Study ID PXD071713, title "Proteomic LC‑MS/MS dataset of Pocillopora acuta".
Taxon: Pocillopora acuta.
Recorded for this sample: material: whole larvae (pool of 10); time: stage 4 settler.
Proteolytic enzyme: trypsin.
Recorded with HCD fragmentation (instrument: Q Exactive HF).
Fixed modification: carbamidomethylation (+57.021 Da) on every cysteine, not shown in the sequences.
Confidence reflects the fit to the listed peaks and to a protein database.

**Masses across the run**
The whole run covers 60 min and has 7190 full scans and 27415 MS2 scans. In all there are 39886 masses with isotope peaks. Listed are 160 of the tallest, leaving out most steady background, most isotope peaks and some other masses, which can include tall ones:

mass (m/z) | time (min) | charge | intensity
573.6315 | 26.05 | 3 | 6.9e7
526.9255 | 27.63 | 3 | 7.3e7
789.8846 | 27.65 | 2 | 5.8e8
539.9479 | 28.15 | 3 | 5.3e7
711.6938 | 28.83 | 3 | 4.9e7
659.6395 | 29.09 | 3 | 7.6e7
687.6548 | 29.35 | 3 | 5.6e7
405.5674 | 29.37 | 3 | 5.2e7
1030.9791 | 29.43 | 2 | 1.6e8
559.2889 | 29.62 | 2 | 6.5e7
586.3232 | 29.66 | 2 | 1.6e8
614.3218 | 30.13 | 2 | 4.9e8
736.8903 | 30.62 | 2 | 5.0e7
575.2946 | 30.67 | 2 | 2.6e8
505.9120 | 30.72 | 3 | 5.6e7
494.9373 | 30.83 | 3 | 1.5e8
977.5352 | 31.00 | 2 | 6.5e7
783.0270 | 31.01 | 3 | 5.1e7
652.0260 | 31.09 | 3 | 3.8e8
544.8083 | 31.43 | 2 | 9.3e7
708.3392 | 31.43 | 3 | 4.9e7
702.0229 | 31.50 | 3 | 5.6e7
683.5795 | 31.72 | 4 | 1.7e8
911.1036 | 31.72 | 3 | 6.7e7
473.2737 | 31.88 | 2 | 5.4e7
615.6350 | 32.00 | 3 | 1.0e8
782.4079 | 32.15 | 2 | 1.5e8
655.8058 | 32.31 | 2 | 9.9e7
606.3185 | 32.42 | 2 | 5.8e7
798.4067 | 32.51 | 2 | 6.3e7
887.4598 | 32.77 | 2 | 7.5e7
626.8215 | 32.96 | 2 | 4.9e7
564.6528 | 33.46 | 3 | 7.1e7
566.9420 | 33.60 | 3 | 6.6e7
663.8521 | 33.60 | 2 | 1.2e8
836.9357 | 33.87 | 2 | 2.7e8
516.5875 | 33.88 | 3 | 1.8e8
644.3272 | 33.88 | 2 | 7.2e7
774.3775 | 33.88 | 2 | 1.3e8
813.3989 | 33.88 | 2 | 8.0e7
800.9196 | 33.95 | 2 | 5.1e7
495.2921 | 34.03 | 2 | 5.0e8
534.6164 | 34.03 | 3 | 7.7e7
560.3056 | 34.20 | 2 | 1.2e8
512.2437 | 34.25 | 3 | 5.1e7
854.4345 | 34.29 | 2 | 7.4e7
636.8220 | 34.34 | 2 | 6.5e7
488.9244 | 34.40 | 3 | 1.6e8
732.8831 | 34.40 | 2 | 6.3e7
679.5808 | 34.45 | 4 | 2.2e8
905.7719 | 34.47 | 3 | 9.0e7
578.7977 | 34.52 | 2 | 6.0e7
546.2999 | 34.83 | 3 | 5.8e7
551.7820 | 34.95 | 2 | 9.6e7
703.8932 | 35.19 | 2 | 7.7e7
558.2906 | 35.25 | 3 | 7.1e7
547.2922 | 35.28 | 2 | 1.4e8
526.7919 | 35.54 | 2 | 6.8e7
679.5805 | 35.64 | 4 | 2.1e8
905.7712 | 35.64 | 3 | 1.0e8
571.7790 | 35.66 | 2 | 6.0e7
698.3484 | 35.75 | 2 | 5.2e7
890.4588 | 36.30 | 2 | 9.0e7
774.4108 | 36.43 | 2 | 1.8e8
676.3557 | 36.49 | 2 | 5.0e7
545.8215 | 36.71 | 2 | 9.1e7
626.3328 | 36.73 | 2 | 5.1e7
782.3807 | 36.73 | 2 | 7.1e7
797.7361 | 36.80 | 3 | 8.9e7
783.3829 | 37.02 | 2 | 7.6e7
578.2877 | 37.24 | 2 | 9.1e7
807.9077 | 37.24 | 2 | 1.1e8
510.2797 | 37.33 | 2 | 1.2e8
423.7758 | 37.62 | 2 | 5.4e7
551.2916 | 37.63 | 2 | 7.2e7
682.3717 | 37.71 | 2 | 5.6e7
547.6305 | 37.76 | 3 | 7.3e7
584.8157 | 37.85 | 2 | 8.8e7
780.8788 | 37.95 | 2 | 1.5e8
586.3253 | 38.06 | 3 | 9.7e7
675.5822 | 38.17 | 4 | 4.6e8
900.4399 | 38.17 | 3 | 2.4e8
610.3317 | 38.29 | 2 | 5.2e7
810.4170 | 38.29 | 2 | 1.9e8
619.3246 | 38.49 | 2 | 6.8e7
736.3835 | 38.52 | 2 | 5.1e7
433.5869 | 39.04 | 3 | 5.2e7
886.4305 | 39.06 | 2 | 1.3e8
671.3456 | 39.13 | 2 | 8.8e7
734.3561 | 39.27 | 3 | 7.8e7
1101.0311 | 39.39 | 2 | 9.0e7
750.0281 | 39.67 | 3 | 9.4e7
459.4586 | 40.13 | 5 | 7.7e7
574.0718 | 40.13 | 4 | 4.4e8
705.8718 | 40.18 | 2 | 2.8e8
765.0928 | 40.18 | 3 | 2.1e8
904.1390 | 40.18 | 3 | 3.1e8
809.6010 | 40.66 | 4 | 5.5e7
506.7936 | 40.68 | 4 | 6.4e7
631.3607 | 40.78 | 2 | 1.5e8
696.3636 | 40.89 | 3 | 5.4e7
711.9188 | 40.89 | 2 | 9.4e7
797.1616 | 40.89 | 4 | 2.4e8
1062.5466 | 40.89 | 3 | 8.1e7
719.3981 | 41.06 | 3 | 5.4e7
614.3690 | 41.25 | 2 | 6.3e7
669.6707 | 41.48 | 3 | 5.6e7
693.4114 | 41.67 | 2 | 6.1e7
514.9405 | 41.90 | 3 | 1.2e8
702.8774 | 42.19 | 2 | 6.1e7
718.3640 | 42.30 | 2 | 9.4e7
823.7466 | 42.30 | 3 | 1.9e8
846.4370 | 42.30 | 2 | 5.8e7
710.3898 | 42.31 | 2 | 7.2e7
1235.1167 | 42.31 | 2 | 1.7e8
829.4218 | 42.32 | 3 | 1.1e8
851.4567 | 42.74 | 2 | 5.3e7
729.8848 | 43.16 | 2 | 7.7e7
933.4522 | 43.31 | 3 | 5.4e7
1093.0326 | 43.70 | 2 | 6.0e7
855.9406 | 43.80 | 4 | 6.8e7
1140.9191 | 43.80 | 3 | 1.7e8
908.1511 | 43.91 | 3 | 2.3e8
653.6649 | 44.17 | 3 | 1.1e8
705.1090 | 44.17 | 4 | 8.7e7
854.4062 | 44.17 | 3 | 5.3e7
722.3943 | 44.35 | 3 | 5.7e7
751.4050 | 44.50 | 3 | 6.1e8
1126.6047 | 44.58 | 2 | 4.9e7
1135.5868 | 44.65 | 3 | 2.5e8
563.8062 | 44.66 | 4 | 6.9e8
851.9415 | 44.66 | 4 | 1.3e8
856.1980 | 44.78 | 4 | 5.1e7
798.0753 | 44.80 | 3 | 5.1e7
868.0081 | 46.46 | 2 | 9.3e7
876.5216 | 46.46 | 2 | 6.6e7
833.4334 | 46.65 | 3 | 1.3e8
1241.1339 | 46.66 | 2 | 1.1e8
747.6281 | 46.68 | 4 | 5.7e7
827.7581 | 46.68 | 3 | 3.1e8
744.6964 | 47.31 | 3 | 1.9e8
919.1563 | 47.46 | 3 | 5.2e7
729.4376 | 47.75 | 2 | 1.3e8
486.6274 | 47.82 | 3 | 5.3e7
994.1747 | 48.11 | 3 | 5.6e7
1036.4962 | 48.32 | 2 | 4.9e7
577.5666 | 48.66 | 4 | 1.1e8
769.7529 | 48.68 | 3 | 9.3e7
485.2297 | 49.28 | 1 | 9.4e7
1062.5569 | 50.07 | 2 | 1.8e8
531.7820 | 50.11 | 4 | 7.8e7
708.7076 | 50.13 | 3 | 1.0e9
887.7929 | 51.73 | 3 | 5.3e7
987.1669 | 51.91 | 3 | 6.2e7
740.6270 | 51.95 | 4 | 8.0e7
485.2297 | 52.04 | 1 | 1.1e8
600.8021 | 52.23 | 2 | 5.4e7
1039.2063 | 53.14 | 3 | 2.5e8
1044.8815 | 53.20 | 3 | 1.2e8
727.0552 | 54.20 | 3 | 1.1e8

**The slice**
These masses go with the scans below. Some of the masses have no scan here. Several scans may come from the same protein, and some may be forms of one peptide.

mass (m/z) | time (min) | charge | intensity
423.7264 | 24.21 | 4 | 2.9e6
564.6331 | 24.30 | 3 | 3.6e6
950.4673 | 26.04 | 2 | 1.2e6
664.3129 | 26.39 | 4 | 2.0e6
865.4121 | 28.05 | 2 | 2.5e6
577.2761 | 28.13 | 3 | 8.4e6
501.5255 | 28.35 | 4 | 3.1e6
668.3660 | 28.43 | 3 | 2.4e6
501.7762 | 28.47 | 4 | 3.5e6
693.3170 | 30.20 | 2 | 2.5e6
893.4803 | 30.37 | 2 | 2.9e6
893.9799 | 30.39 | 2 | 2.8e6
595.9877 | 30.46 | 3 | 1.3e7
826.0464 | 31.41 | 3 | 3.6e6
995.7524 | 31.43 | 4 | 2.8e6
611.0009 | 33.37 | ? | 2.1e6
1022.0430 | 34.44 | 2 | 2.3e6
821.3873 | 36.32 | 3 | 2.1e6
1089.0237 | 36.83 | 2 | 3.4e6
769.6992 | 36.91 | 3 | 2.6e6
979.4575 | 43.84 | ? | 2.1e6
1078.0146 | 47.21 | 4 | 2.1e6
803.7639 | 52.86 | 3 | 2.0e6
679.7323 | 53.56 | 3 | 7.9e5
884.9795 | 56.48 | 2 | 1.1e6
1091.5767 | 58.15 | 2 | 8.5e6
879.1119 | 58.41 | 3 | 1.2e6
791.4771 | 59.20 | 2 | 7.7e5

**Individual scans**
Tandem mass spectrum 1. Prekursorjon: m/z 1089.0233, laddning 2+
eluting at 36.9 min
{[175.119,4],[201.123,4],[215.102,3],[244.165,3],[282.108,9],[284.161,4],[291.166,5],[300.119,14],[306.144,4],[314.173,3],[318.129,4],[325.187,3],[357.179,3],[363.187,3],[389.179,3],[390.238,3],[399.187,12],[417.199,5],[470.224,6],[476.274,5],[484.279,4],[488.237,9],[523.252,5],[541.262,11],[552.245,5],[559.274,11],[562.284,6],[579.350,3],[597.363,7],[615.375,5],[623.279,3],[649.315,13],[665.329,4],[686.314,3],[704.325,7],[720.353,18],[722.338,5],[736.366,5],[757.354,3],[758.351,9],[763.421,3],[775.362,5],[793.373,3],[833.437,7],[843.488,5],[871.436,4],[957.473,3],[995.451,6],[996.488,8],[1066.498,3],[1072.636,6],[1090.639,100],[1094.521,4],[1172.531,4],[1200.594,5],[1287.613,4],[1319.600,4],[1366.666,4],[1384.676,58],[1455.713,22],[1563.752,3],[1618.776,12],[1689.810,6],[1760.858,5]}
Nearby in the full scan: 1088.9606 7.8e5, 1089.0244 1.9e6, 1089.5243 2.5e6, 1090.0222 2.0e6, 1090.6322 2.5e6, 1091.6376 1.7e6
Proposed peptide: DTTVAAYAPSGFYIASGDVSGK
Match probability: 99%
Alternatives: n/a
Fragment ions: y14 1384.676 | y15 1455.713 | y8 720.353 | b3-H2O 300.119 | y7 649.315 | y16 1618.776 | b4-H2O 399.187 | b6-H2O 541.262 | b6 559.274 | b5 488.237 | y9 833.437 | b7-H2O 704.325 | b5-H2O 470.224 | y17 1689.810 | y6 562.284 | b4 417.199 | y18 1760.858 | y3 291.166 | b7 722.338 | y12 1200.594 | b8-H2O 775.362 | int PSGFY 552.245 | int PSGFYI 665.329 | b3 318.129 | y13 1287.613 | int TV 201.123 | int AAY 306.144 | y14-H2O 1366.666 | y4 390.238 | int DV 215.102 | b8 793.373

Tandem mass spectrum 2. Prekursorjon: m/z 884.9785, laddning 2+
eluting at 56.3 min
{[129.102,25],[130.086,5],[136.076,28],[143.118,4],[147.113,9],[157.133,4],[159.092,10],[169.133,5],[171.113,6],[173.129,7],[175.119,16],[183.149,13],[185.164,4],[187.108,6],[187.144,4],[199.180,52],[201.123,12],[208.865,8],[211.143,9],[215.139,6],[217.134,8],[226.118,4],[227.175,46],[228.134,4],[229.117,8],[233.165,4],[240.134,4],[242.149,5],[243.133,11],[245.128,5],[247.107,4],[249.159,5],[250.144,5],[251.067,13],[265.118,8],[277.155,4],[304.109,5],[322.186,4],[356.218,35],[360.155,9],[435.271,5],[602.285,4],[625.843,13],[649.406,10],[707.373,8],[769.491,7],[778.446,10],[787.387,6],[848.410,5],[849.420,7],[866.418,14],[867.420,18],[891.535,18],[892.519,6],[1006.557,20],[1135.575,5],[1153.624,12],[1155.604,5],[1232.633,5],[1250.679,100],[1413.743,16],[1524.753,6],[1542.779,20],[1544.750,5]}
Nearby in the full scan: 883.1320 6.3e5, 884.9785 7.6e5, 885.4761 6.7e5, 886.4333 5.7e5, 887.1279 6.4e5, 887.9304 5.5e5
Proposed peptide: IIEYPFDLETIIFR
Match probability: 99%
Alternatives: n/a
Fragment ions: y10 1250.679 | a2 199.180 | b2 227.175 | b3 356.218 | imm(Y) 136.076 | y12 1542.779 | y8 1006.557 | y7 891.535 | y11 1413.743 | y1 175.119 | y10++ 625.843 | y9 1153.624 | int DL-CO 201.123 | int IE 243.133 | y5 649.406 | y6 778.446 | int PFD 360.155 | int PF-CO 217.134 | int DL 229.117 | y11++ 707.373 | int TI 215.139 | int PF 245.128 | y3 435.271 | int PFDLE 602.285 | y2 322.186 | int TI-CO 187.144

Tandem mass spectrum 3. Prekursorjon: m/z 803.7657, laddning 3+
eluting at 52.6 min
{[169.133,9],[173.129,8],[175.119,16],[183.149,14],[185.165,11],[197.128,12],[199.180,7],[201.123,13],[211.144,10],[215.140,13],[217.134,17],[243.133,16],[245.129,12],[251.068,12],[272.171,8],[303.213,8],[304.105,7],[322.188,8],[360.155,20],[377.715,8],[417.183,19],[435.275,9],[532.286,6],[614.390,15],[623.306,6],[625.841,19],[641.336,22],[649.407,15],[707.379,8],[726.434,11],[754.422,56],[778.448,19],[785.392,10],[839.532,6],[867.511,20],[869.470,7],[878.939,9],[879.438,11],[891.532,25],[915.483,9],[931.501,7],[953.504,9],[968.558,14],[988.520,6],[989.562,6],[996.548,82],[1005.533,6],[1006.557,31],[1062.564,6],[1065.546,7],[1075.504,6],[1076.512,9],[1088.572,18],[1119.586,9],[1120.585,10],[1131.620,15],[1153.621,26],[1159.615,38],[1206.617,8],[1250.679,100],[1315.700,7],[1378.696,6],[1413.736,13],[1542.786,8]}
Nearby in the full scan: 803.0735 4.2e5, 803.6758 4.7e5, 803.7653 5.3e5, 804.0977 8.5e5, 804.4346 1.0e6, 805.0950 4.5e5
Against scan 2, the neutral mass is about 640.33 Da heavier. Shared peaks include scan 2's y7, y8, y9, y10, y10++, y11, y11++ and y12. Moved by the same mass: that scan's b2 to 867.511 (b9 here), b3 to 996.548 (b10 here).
Proposed peptide: ARAPTSGIIEYPFDLETIIFR
Match probability: 99%
Alternatives: n/a
Fragment ions: y10 1250.679 | b10 996.548 | b8 754.422 | b11 1159.615 | y8 1006.557 | y9 1153.621 | y7 891.532 | b7 641.336 | int PFD 360.155 | b9 867.511 | y10++ 625.841 | y6 778.448 | int PF-CO 217.134 | y1 175.119 | int IE 243.133 | y5 649.407 | a11 1131.620 | a10 968.558 | int TI 215.140 | y11 1413.736 | int TI-H2O 197.128 | int PF 245.129 | y3 435.275 | b8++ 377.715 | y12 1542.786 | y11++ 707.379 | y2 322.188

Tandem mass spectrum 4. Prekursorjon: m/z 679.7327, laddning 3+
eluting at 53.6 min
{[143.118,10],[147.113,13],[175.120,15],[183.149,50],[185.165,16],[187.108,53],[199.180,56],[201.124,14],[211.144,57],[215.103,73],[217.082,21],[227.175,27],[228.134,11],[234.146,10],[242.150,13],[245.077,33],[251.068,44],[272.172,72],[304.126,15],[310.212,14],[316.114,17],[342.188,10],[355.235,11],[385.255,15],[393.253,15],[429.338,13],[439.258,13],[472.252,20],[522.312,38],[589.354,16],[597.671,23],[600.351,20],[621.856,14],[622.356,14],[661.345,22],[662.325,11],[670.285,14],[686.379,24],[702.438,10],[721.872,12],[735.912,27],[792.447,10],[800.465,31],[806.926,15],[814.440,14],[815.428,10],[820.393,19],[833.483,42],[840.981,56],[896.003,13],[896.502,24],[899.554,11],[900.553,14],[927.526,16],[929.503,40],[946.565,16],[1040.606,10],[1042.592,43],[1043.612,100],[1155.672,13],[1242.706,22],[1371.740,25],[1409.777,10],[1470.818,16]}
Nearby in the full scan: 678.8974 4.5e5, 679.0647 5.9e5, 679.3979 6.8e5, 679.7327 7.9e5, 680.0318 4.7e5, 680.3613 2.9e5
Proposed peptide: LLQPLVESLLESLKAEPR via the M+2 peak
Match probability: 99%
Alternatives: n/a
Fragment ions: y2 272.172 | y15++ 840.981 | a2 199.180 | y9 1042.592 | y8 929.503 | y7 800.465 | b2 227.175 | y13++ 735.912 | y12 1371.740 | y16-NH3++ 896.502 | y12++ 686.379 | y11 1242.706 | y4 472.252 | y5 600.351 | y13 1470.818 | y1 175.120 | y11++ isotope 622.356 | int PLV 310.212 | y11++ 621.856 | y16-H2O++ 896.003 | int PLVE 439.258 | y10 1155.672 | b3 355.235 | y14++ 792.447

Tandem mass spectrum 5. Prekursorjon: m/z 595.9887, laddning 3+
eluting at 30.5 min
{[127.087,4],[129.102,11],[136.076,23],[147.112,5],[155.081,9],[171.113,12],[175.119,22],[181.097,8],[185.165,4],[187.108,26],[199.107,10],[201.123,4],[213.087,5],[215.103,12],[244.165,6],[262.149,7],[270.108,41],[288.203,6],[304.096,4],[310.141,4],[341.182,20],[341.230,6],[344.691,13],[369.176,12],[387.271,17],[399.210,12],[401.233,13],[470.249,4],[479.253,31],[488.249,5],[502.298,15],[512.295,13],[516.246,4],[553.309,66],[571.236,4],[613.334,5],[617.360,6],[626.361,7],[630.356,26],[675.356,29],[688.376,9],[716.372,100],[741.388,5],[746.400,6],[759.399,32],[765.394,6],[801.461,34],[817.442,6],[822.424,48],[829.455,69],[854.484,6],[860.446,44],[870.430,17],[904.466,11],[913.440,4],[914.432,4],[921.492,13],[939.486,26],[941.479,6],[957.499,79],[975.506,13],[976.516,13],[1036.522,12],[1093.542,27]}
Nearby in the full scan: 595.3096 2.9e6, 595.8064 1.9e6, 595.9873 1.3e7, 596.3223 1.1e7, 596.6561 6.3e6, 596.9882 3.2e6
Proposed peptide: LARPDYLPTEQDVLR
Match probability: 99%
Alternatives: n/a
Fragment ions: b6 716.372 | y8 957.499 | b7 829.455 | b5 553.309 | y7 860.446 | a7 801.461 | y6 759.399 | y8++ 479.253 | int DV-CO 187.108 | y5 630.356 | y8-H2O 939.486 | imm(Y) 136.076 | y1 175.119 | y3 387.271 | y4 502.298 | int DV 215.103 | int PT-CO 171.113 | int PT 199.107 | a6 688.376 | int PT-H2O 181.097 | y2 288.203 | b3 341.230 | y5-NH3 613.334 | int PD 213.087 | y6-H2O 741.388 | int PTEQD 571.236 | y8-H2O++ 470.249

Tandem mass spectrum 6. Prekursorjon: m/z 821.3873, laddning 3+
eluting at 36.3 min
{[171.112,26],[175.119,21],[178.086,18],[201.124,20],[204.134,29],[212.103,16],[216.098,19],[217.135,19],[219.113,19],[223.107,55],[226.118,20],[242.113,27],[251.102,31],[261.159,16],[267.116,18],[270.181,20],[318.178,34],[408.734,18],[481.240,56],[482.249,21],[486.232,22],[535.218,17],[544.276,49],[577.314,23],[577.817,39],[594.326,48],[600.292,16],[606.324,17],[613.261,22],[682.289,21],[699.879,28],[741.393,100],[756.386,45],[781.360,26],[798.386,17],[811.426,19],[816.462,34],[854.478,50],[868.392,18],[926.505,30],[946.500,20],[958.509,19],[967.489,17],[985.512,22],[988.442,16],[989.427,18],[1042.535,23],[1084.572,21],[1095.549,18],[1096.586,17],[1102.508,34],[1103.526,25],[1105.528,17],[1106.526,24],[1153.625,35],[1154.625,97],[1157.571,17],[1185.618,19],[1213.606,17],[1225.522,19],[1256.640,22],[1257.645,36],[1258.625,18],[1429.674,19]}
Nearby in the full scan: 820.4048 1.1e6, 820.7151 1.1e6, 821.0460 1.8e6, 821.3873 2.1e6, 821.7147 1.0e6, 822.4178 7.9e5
Proposed peptide: YSPNGEHFVSGGADGMIFLYNGK via the M+2 peak
Match probability: 95%
Alternatives: n/a
Fragment ions: y6 741.393 | y4 481.240 | a2 223.107 | y7 854.478 | y5 594.326 | y3 318.178 | b2 251.102 | y2 204.134 | y9 1042.535 | y8 985.512 | y14 1429.674 | y10 1157.571 | y21++ 1105.528

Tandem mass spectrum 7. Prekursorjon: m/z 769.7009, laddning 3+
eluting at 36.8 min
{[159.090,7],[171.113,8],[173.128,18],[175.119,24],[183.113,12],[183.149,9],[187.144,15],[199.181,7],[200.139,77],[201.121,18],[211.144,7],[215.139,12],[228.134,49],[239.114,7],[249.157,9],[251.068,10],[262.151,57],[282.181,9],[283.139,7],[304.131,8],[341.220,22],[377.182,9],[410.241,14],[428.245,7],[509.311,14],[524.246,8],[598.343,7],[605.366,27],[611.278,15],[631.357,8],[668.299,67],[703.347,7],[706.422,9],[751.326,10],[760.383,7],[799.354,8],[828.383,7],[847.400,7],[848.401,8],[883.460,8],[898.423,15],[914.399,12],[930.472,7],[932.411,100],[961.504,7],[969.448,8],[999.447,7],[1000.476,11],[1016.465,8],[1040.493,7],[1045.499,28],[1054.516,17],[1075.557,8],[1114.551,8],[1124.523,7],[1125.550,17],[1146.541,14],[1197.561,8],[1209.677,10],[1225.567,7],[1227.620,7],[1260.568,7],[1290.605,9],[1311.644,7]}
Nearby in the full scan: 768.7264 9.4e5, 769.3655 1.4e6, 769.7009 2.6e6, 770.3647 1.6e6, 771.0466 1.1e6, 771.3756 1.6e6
Proposed peptide: NILSVASSEDGSTLYTGSFDSR via the M+1 peak
Match probability: 99%
Alternatives: n/a
Fragment ions: y8 932.411 | a2 200.139 | y6 668.299 | y2 262.151 | b2 228.134 | y9 1045.499 | y1 175.119 | b3 341.220 | int LS 201.121 | int LS-CO 173.128 | y5 611.278 | int TL-CO 187.144 | y10 1146.541 | b4-H2O 410.241 | b5-H2O 509.311 | int LS-H2O 183.113 | y8-H2O 914.399 | int TL 215.139 | y12 1290.605 | y3 377.182 | y4 524.246 | b9-H2O 883.460 | int VA 171.113

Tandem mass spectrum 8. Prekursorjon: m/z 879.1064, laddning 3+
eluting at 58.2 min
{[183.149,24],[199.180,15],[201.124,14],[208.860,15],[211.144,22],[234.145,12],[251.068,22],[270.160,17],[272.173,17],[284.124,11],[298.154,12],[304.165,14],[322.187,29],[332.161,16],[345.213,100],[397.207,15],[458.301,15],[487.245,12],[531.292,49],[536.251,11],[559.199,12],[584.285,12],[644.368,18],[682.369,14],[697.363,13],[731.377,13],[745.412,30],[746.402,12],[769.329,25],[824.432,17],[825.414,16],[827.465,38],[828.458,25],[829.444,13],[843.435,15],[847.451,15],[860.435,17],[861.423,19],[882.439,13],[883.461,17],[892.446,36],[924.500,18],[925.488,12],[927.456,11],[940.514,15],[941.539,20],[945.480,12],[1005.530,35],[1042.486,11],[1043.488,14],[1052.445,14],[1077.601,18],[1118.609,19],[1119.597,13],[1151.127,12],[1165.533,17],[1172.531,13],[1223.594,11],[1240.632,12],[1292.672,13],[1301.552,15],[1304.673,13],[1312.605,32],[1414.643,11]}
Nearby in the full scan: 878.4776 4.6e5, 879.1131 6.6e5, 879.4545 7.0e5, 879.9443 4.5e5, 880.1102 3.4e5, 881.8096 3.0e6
Proposed peptide: unassigned

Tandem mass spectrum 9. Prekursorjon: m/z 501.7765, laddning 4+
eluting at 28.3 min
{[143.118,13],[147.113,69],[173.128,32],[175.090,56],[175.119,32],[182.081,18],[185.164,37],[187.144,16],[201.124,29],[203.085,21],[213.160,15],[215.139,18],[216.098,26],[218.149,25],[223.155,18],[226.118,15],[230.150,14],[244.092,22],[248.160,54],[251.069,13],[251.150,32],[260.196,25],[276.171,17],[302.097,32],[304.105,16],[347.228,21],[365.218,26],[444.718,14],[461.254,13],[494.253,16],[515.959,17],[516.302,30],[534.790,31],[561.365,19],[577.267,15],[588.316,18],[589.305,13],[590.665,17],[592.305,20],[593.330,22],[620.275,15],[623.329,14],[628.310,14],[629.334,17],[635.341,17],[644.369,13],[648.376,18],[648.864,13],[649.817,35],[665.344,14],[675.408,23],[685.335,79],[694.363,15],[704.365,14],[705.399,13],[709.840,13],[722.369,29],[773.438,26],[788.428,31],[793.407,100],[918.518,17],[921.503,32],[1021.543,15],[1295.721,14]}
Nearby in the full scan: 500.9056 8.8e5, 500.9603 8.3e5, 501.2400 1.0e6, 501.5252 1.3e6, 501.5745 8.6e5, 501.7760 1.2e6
Proposed peptide: TNEIHIYTLDKNTLVTK via the M+1 peak
Match probability: 99%
Alternatives: n/a
Fragment ions: y1 147.113 | y2 248.160 | y9++ 516.302 | b2 216.098 | y13++ 773.438 | y6 675.408 | y3 347.228 | y5 561.365 | y8 918.518 | y13+++ 515.959 | b5-H2O 577.267 | y2-H2O 230.150 | y11 1295.721

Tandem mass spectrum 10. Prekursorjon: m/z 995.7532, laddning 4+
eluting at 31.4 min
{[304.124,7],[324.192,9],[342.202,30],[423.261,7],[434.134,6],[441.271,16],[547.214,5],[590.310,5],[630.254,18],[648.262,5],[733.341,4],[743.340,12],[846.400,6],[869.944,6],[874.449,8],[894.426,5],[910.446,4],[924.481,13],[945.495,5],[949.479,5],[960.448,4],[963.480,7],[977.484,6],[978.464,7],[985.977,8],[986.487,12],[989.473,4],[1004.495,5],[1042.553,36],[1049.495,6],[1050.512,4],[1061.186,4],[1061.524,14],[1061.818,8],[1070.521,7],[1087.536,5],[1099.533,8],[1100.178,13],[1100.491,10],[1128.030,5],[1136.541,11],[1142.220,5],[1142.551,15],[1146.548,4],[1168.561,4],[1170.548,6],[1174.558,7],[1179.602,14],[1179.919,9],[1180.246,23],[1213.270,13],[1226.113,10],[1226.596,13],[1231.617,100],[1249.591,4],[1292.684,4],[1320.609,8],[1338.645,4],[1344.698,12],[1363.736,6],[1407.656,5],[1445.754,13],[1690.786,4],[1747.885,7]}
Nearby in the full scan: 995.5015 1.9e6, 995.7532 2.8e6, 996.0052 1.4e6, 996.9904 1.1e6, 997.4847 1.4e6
Proposed peptide: EIAVLRDGNVVHSHPVDYEPQCVAIHPGQTEVAVGGK via the M+2 peak
Match probability: 75%
Alternatives: EIAVLRDGN(+0.98)VVHSHPVDYEPQCVAIHPGQTEVAVGGK via the M+1 peak - 10%; something unlisted - 15%
The 1 Da shift has two readings: isotope or deamidation.
Fragment ions for the leading candidate: y11 1042.553 | y20-H2O++ 1061.524 | y12 1179.602 | y15-NH3 1445.754 | y18++ 924.481 | y23++ 1226.113 | y31+++ 1099.533 | y20++ 1070.521 | y14 1363.736 | y10 945.495 | y12++ 590.310 | y21++ 1128.030 | y30+++ 1061.186 | y22-H2O++ 1168.561 | y13 1292.684 | b22-H2O++ 1249.591

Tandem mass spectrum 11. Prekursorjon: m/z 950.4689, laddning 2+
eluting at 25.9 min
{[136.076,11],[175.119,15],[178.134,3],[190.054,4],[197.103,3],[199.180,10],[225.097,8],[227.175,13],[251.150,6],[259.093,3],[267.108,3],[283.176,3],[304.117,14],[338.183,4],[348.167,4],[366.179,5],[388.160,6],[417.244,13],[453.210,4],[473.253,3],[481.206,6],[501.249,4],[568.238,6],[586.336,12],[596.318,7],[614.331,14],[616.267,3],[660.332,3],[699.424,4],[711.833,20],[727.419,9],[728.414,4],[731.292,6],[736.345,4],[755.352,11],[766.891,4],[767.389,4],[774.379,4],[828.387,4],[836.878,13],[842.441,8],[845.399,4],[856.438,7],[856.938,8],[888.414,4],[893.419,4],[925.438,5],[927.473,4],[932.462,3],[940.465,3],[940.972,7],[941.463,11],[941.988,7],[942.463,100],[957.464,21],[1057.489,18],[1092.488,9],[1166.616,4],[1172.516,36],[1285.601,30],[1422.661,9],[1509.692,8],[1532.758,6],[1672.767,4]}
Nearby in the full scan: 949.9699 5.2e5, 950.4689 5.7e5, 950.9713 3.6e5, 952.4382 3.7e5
Proposed peptide: no peptide assigned

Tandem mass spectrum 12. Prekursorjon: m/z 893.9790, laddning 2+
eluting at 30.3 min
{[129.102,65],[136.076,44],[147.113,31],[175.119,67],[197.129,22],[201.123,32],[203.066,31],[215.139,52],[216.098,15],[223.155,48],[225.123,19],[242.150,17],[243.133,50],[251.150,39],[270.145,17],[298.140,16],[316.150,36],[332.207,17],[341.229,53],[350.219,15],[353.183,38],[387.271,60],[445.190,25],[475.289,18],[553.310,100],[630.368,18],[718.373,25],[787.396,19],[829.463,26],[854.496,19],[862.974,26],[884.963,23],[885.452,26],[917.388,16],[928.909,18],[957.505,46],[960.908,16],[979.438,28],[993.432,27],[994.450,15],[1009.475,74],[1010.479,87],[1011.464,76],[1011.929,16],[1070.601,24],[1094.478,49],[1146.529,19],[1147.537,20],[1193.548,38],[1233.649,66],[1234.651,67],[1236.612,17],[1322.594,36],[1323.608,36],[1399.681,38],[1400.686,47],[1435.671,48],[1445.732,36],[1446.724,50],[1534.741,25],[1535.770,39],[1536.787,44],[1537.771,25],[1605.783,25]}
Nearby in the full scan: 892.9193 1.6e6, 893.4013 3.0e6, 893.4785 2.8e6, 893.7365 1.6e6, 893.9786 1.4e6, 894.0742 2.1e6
Proposed peptide: LARPDYLPTEQDVLR via the M+1 peak
Match probability: 99%
Alternatives: n/a
Fragment ions: b5 553.310 | y10 isotope 1234.651 | y1 175.119 | y10 1233.649 | y3 387.271 | b3 341.229 | y12 isotope 1446.724 | b12 isotope 1400.686 | y8 957.505 | imm(Y) 136.076 | b12 1399.681 | y12 1445.732 | b7 829.463 | y9 1070.601 | prec-NH3++ 884.963 | y5 630.368

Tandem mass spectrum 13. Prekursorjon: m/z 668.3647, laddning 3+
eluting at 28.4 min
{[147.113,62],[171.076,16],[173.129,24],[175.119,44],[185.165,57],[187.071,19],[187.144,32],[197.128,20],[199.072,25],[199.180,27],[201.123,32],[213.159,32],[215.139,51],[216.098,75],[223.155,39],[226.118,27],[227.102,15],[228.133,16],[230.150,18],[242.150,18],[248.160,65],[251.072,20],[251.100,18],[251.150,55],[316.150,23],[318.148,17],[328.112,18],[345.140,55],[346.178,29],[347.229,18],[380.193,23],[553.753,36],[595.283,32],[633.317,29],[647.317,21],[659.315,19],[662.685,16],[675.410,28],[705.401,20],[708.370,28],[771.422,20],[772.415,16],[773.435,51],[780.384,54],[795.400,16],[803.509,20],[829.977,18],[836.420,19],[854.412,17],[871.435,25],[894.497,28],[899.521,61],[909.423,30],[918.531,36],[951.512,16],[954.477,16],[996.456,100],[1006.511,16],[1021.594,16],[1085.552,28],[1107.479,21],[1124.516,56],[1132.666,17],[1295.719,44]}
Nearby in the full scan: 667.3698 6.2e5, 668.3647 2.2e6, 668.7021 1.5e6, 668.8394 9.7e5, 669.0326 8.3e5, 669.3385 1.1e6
Proposed peptide: TNEIHIYTLDKNTLVTK
Match probability: 99%
Alternatives: n/a
Fragment ions: b2 216.098 | y2 248.160 | y1 147.113 | int LV-CO 185.165 | int IH 251.150 | b3 345.140 | int TL 215.139 | y13++ 773.435 | y11 1295.719 | int IH-CO 223.155 | y8 918.531 | int LV 213.159 | int TL-CO 187.144 | int VT 201.123 | b5 595.283 | b6-NH3++ 346.178 | b6 708.370 | y6 675.410 | b9 1085.552 | y15++ 894.497 | b2-NH3 199.072 | b7 871.435 | int VT-CO 173.129 | int EIH 380.193 | int TL-H2O 197.128 | y3 347.229 | y14++ 829.977 | b3-NH3 328.112 | y2-H2O 230.150 | b7-NH3 854.412 | y10 1132.666 | b8-H2O 954.477 | prec-NH3+++ 662.685 | y16++ 951.512

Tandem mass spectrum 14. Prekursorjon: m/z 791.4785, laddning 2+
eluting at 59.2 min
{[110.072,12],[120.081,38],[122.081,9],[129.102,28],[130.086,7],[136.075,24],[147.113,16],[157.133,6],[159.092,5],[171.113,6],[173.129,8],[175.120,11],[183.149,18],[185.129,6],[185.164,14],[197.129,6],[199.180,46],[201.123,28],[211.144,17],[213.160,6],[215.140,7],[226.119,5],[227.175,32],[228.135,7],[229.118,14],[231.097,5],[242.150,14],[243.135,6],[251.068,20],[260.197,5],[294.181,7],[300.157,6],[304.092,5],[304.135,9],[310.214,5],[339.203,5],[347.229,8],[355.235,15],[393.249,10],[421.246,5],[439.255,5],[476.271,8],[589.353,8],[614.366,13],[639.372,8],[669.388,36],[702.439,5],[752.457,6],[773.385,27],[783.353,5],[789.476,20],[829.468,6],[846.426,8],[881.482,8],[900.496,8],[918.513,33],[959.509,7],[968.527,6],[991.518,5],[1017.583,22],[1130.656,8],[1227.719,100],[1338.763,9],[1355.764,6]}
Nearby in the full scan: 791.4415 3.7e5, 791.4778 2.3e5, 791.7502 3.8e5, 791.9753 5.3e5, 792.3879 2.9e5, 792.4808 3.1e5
Proposed peptide: LLQPLVESLLESLK
Match probability: 99%
Alternatives: n/a
Fragment ions: y11 1227.719 | a2 199.180 | y12-H2O++ 669.388 | y8 918.513 | b2 227.175 | int SL 201.123 | y1-H2O 129.102 | y9 1017.583 | y7 789.476 | int PL-CO 183.149 | int PL 211.144 | y1 147.113 | b3 355.235 | int LQ 242.150 | int LV-CO 185.164 | int VE 229.118 | y11++ 614.366 | int SL-CO 173.129 | y8-H2O 900.496 | y5 589.353 | y10 1130.656 | y3 347.229 | y4 476.271 | int PLVESL 639.372 | y1-NH3 130.086 | int LE-CO 215.140 | int LV 213.160 | int LE 243.135 | int PLVE 439.255 | int PLV 310.214 | int LQP 339.203 | int QP 226.119 | y2 260.197 | y6 702.439

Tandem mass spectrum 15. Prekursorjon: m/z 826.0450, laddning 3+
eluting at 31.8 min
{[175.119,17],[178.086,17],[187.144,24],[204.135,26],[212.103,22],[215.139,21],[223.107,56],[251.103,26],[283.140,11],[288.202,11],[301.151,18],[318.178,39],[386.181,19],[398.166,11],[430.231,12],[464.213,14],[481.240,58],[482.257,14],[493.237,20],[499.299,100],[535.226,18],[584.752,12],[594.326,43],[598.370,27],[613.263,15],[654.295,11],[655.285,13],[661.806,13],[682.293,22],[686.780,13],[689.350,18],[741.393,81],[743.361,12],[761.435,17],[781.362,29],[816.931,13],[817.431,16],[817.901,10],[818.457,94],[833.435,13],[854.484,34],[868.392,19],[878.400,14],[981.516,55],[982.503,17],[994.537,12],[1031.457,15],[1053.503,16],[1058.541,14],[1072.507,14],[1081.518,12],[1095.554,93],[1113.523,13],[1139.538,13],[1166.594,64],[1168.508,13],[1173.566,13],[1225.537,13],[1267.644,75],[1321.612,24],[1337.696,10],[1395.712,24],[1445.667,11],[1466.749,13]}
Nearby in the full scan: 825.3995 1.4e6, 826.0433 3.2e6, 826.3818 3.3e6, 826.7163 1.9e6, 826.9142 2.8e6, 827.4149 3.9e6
Proposed peptide: YSPNGEHFVSGGADGM(+15.99)IFLYNGK
Match probability: 90%
Alternatives: n/a
Fragment ions: y6 741.393 | y4 481.240 | a2 223.107 | y5 594.326 | y3 318.178 | y7 854.484 | b2 251.103 | y2 204.135 | int PNGEHF 682.293 | int PNGEH 535.226 | y3-NH3 301.151 | b9 1031.457 | y9 1058.541 | y4-NH3 464.213 | y21++ 1113.523 | y10 1173.566 | y9-CH4SO 994.537 | y21-CH4SO++ 1081.518 | y14 1445.667 | int PNGE 398.166
Probably mixed in: WAQTANYGYVPNLR (2+), giving y1 175.119 | y2 288.202 | b3 386.181 | y4 499.299 | y5 598.370 | y6 761.435 | y7 818.457 | y8 981.516 | y9 1095.554 | y10 1166.594 | y11 1267.644 | y12 1395.712 | y13 1466.749

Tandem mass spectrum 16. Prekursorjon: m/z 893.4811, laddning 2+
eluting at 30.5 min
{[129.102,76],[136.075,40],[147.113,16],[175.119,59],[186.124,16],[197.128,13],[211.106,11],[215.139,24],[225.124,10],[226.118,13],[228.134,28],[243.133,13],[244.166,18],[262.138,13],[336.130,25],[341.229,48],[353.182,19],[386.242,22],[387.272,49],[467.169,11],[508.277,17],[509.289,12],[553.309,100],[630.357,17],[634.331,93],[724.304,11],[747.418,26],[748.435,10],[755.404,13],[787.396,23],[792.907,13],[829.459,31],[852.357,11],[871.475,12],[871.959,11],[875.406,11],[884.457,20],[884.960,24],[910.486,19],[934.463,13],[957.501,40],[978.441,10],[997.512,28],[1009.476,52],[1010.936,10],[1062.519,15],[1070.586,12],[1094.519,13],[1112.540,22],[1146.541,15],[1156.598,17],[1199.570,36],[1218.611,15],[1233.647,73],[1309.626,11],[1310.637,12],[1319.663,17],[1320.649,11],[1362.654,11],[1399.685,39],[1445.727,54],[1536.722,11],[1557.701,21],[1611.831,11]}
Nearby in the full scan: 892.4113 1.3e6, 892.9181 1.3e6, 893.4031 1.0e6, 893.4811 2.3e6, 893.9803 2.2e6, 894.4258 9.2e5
Same neutral mass as scan 5, at another charge and at about the same time. Shared peaks include scan 5's b3, b5, b7, y1, y3, y5 and y8.
Proposed peptide: LARPDYLPTEQDVLR
Match probability: 99%
Alternatives: n/a
Fragment ions: b5 553.309 | y10 1233.647 | y1 175.119 | y12 1445.727 | y3 387.272 | b3 341.229 | imm(Y) 136.075 | y8 957.501 | b12 1399.685 | b7 829.459 | prec-NH3++ 884.960 | y5 630.357 | b10 1156.598 | y13-NH3++ 792.907 | y9 1070.586 | b14 1611.831
Probably mixed in: SGKIPNSAITATSSYSDSYLPQYAR (3+), giving b4 386.242 | y5 634.331 | y6 747.418 | b8 755.404 | y8 997.512 | y9 1112.540 | y10 1199.570

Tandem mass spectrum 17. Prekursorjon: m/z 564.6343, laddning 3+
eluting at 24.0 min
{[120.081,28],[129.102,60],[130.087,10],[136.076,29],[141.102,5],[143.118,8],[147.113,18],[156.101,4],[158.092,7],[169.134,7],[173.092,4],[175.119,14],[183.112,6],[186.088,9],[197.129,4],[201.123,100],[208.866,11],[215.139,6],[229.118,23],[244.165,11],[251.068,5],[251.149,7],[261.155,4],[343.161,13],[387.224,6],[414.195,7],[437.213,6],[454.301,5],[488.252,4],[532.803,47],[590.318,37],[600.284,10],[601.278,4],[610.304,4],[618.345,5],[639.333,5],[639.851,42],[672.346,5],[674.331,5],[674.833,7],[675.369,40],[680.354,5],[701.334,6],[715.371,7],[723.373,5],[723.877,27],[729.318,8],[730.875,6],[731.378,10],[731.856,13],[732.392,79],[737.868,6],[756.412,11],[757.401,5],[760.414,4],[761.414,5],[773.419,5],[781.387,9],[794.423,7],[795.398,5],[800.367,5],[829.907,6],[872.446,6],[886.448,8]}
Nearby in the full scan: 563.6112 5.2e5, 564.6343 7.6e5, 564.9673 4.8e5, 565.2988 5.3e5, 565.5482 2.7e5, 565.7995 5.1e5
Proposed peptide: DINAVDYKPTRPFR
Match probability: 99%
Alternatives: n/a
Fragment ions: a2 201.123 | y12++ 732.392 | y8++ 532.803 | y10++ 639.851 | y11++ 675.369 | y9++ 590.318 | imm(Y) 136.076 | imm(F) 120.081 | y12-NH3++ 723.877 | b2 229.118 | y1 175.119 | b3 343.161 | y6-NH3 756.412 | int NA 186.088 | y1-NH3 158.092 | b4 414.195 | y6++ 387.224

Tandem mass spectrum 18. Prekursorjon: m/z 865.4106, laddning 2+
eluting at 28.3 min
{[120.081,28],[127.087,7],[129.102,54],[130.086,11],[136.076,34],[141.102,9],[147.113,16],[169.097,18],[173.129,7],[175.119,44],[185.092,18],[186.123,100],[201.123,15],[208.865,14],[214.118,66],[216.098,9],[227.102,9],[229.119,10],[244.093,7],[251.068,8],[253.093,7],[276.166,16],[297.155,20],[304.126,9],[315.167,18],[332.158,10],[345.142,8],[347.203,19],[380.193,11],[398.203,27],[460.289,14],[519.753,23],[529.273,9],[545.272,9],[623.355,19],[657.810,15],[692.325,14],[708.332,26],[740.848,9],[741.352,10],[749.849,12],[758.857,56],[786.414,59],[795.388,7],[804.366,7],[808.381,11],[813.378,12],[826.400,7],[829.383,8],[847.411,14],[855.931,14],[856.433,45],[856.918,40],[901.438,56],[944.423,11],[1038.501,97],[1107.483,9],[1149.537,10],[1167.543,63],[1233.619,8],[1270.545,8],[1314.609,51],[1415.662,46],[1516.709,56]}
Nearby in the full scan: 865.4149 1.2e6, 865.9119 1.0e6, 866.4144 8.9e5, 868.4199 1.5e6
Proposed peptide: NVTTFEHDYYIATR
Match probability: 99%
Alternatives: n/a
Fragment ions: a2 186.123 | y8 1038.501 | b2 214.118 | y9 1167.543 | y6 786.414 | y12++ 758.857 | y7 901.438 | y12 1516.709 | y10 1314.609 | y11 1415.662 | y1 175.119 | imm(Y) 136.076 | imm(F) 120.081 | b4-H2O 398.203 | y11++ 708.332 | y8++ 519.753 | b3-H2O 297.155 | y5 623.355 | y3 347.203 | b3 315.167 | y2 276.166 | y10++ 657.810 | int VT 201.123 | b6 692.325 | y4 460.289 | y12-H2O++ 749.849 | y13++ 808.381 | y9-H2O 1149.537 | b5-H2O 545.272 | b9 1107.483 | b7 829.383 | b10 1270.545 | int HD 253.093 | int VT-CO 173.129

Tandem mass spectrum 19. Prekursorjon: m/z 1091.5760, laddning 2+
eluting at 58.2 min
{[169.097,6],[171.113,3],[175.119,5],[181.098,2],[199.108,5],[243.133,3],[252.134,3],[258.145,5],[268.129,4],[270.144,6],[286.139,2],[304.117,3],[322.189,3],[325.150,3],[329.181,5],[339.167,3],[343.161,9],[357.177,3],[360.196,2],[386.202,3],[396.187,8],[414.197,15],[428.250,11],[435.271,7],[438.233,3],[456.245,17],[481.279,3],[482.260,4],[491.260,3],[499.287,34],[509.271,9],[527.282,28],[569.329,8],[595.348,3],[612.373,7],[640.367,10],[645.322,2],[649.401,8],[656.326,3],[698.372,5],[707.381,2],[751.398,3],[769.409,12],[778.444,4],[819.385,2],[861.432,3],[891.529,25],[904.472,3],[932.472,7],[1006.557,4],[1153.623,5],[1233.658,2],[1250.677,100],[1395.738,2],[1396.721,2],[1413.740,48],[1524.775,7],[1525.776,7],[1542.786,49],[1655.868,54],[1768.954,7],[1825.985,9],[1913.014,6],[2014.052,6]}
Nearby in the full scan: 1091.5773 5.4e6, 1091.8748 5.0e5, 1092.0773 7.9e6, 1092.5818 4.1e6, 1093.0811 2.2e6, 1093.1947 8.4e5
Against scan 3, this peptide measures about 227.14 Da lighter. The peaks in common include scan 3's y6, y7, y8, y9, y10, y11, y11++ and y12. Shifted by that mass: that scan's b7 to 414.197 (b5 here), b8 to 527.282 (b6 here), b9 to 640.367 (b7 here), b10 to 769.409 (b8 here), b11 to 932.472 (b9 here).
Proposed peptide: APTSGIIEYPFDLETIIFR
Match probability: 99%
Alternatives: n/a
Fragment ions: y10 1250.677 | y13 1655.868 | y12 1542.786 | y11 1413.740 | a6 499.287 | b6 527.282 | y7 891.529 | int PTSGI 456.245 | b5 414.197 | b8 769.409 | b7 640.367 | b6-H2O 509.271 | y15 1825.985 | int PTSG 343.161 | y5 649.401 | int PTSGII 569.329 | b5-H2O 396.187 | y12-H2O isotope 1525.776 | y3 435.271 | a7 612.373 | y12-H2O 1524.775 | b9 932.472 | y14 1768.954 | b2 169.097 | y16 1913.014 | y17 2014.052 | b3 270.144 | int PT 199.108 | y9 1153.623 | int SGI 258.145 | y11-H2O++ 698.372 | y1 175.119 | a4 329.181 | int PTS-H2O 268.129 | y8 1006.557 | y6 778.444 | y2 322.189 | b4-H2O 339.167 | b3-H2O 252.134 | int GI 171.113 | b4 357.177 | a9 904.472 | int IE 243.133 | a5 386.202 | b8-H2O 751.398 | int PT-H2O 181.098 | int PTS 286.139 | y10-NH3 1233.658 | y11-H2O 1395.738 | y11-NH3 1396.721 | y11++ 707.381

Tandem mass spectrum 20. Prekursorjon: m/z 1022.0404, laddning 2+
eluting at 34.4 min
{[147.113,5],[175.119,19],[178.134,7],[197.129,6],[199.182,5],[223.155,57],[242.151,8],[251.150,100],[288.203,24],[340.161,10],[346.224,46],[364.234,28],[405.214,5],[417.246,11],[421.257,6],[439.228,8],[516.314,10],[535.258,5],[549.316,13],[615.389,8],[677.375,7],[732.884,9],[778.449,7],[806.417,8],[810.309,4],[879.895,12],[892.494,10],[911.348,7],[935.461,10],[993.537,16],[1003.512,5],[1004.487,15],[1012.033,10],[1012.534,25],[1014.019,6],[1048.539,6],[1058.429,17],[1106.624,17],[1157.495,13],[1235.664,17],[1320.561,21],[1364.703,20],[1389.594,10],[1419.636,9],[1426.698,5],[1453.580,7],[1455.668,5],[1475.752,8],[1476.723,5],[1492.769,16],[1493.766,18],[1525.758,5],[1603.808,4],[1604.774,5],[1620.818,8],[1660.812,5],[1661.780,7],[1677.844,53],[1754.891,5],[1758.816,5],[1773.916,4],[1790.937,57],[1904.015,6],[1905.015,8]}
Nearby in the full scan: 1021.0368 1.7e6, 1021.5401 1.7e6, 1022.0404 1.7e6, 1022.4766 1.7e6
Proposed peptide: unidentified
Seems to contain ions of: HLIGQQEELTNYVVEIR (2+), giving y1 175.119 | b2 251.150 | y2 288.203 | b3 364.234 | y3 417.246 | b4 421.257 | y4 516.314 | b5 549.316 | b6 677.375 | y6 778.449 | b7 806.417 | y7 892.494 | b8 935.461 | y8 993.537 | b9 1048.539 | y9 1106.624 | y10 1235.664 | y11 1364.703 | b12 1426.698 | y12 1492.769 | b13 1525.758 | y13 1620.818 | y14 1677.844 | y15 1790.937 | y16 1904.015

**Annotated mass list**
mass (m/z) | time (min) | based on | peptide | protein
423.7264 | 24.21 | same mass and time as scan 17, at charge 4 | DINAVDYKPTRPFR | Actin-interacting protein 1 (A0AAU9XQI3)
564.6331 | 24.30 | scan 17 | DINAVDYKPTRPFR | Actin-interacting protein 1 (A0AAU9XQI3)
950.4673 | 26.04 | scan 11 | unassigned | -
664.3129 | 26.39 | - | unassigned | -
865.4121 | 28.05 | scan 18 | NVTTFEHDYYIATR | Guanine nucleotide-binding protein subunit alpha (A0A3M6TD61)
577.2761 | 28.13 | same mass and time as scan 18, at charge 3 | NVTTFEHDYYIATR | Guanine nucleotide-binding protein subunit alpha (A0A3M6TD61)
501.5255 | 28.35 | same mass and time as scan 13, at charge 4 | TNEIHIYTLDKNTLVTK | Actin-interacting protein 1 (A0AAU9XQI3)
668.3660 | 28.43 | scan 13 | TNEIHIYTLDKNTLVTK | Actin-interacting protein 1 (A0AAU9XQI3)
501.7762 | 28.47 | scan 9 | TNEIHIYTLDKNTLVTK via the M+1 peak | Actin-interacting protein 1 (A0AAU9XQI3)
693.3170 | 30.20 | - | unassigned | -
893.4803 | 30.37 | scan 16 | LARPDYLPTEQDVLR | Guanine nucleotide-binding protein subunit alpha (A0A3M6TD61)
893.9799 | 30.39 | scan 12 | LARPDYLPTEQDVLR via the M+1 peak | Guanine nucleotide-binding protein subunit alpha (A0A3M6TD61)
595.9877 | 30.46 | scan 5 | LARPDYLPTEQDVLR | Guanine nucleotide-binding protein subunit alpha (A0A3M6TD61)
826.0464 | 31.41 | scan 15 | YSPNGEHFVSGGADGM(+15.99)IFLYNGK | Actin-interacting protein 1 (A0AAU9XQI3)
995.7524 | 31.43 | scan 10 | EIAVLRDGNVVHSHPVDYEPQCVAIHPGQTEVAVGGK via the M+2 peak (uncertain) | a variant or close relative of Actin-interacting protein 1 (A0AAU9XQI3)
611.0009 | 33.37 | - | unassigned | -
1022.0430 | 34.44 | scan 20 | unassigned | -
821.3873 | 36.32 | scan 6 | YSPNGEHFVSGGADGMIFLYNGK via the M+2 peak | Actin-interacting protein 1 (A0AAU9XQI3)
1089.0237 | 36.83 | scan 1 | DTTVAAYAPSGFYIASGDVSGK | Actin-interacting protein 1 (A0AAU9XQI3)
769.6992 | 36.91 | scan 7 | NILSVASSEDGSTLYTGSFDSR via the M+1 peak | Actin-interacting protein 1 (A0AAU9XQI3)
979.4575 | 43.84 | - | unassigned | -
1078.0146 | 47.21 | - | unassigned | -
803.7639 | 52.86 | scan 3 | ARAPTSGIIEYPFDLETIIFR | Guanine nucleotide-binding protein subunit alpha (A0A3M6TD61)
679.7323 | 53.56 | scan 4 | LLQPLVESLLESLKAEPR via the M+2 peak | Importin N-terminal domain-containing protein (A0A3M6T8G2)
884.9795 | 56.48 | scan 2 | IIEYPFDLETIIFR | Guanine nucleotide-binding protein subunit alpha (A0A3M6TD61)
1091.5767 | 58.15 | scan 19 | APTSGIIEYPFDLETIIFR | Guanine nucleotide-binding protein subunit alpha (A0A3M6TD61)
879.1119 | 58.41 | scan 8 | unassigned | -
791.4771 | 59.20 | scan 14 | LLQPLVESLLESLK | Importin N-terminal domain-containing protein (A0A3M6T8G2)

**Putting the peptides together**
- Scans 1, 6, 7, 9, 10, 13, 15 and 17: 6 peptides of Actin-interacting protein 1 (PMEA_00027169, A0AAU9XQI3, Pocillopora meandrina) or of its close relatives.
- Scans 2, 3, 5, 12, 16, 18 and 19: 5 peptides of Guanine nucleotide-binding protein subunit alpha (pdam_00017900, A0A3M6TD61, Pocillopora damicornis). These scans cover residues 114-127 and 161-196 of its 353 residues.
- Scans 4 and 14: 2 peptides of Importin N-terminal domain-containing protein (pdam_00016618, A0A3M6T8G2, Pocillopora damicornis). These scans cover residues 448-465 of its 879 residues.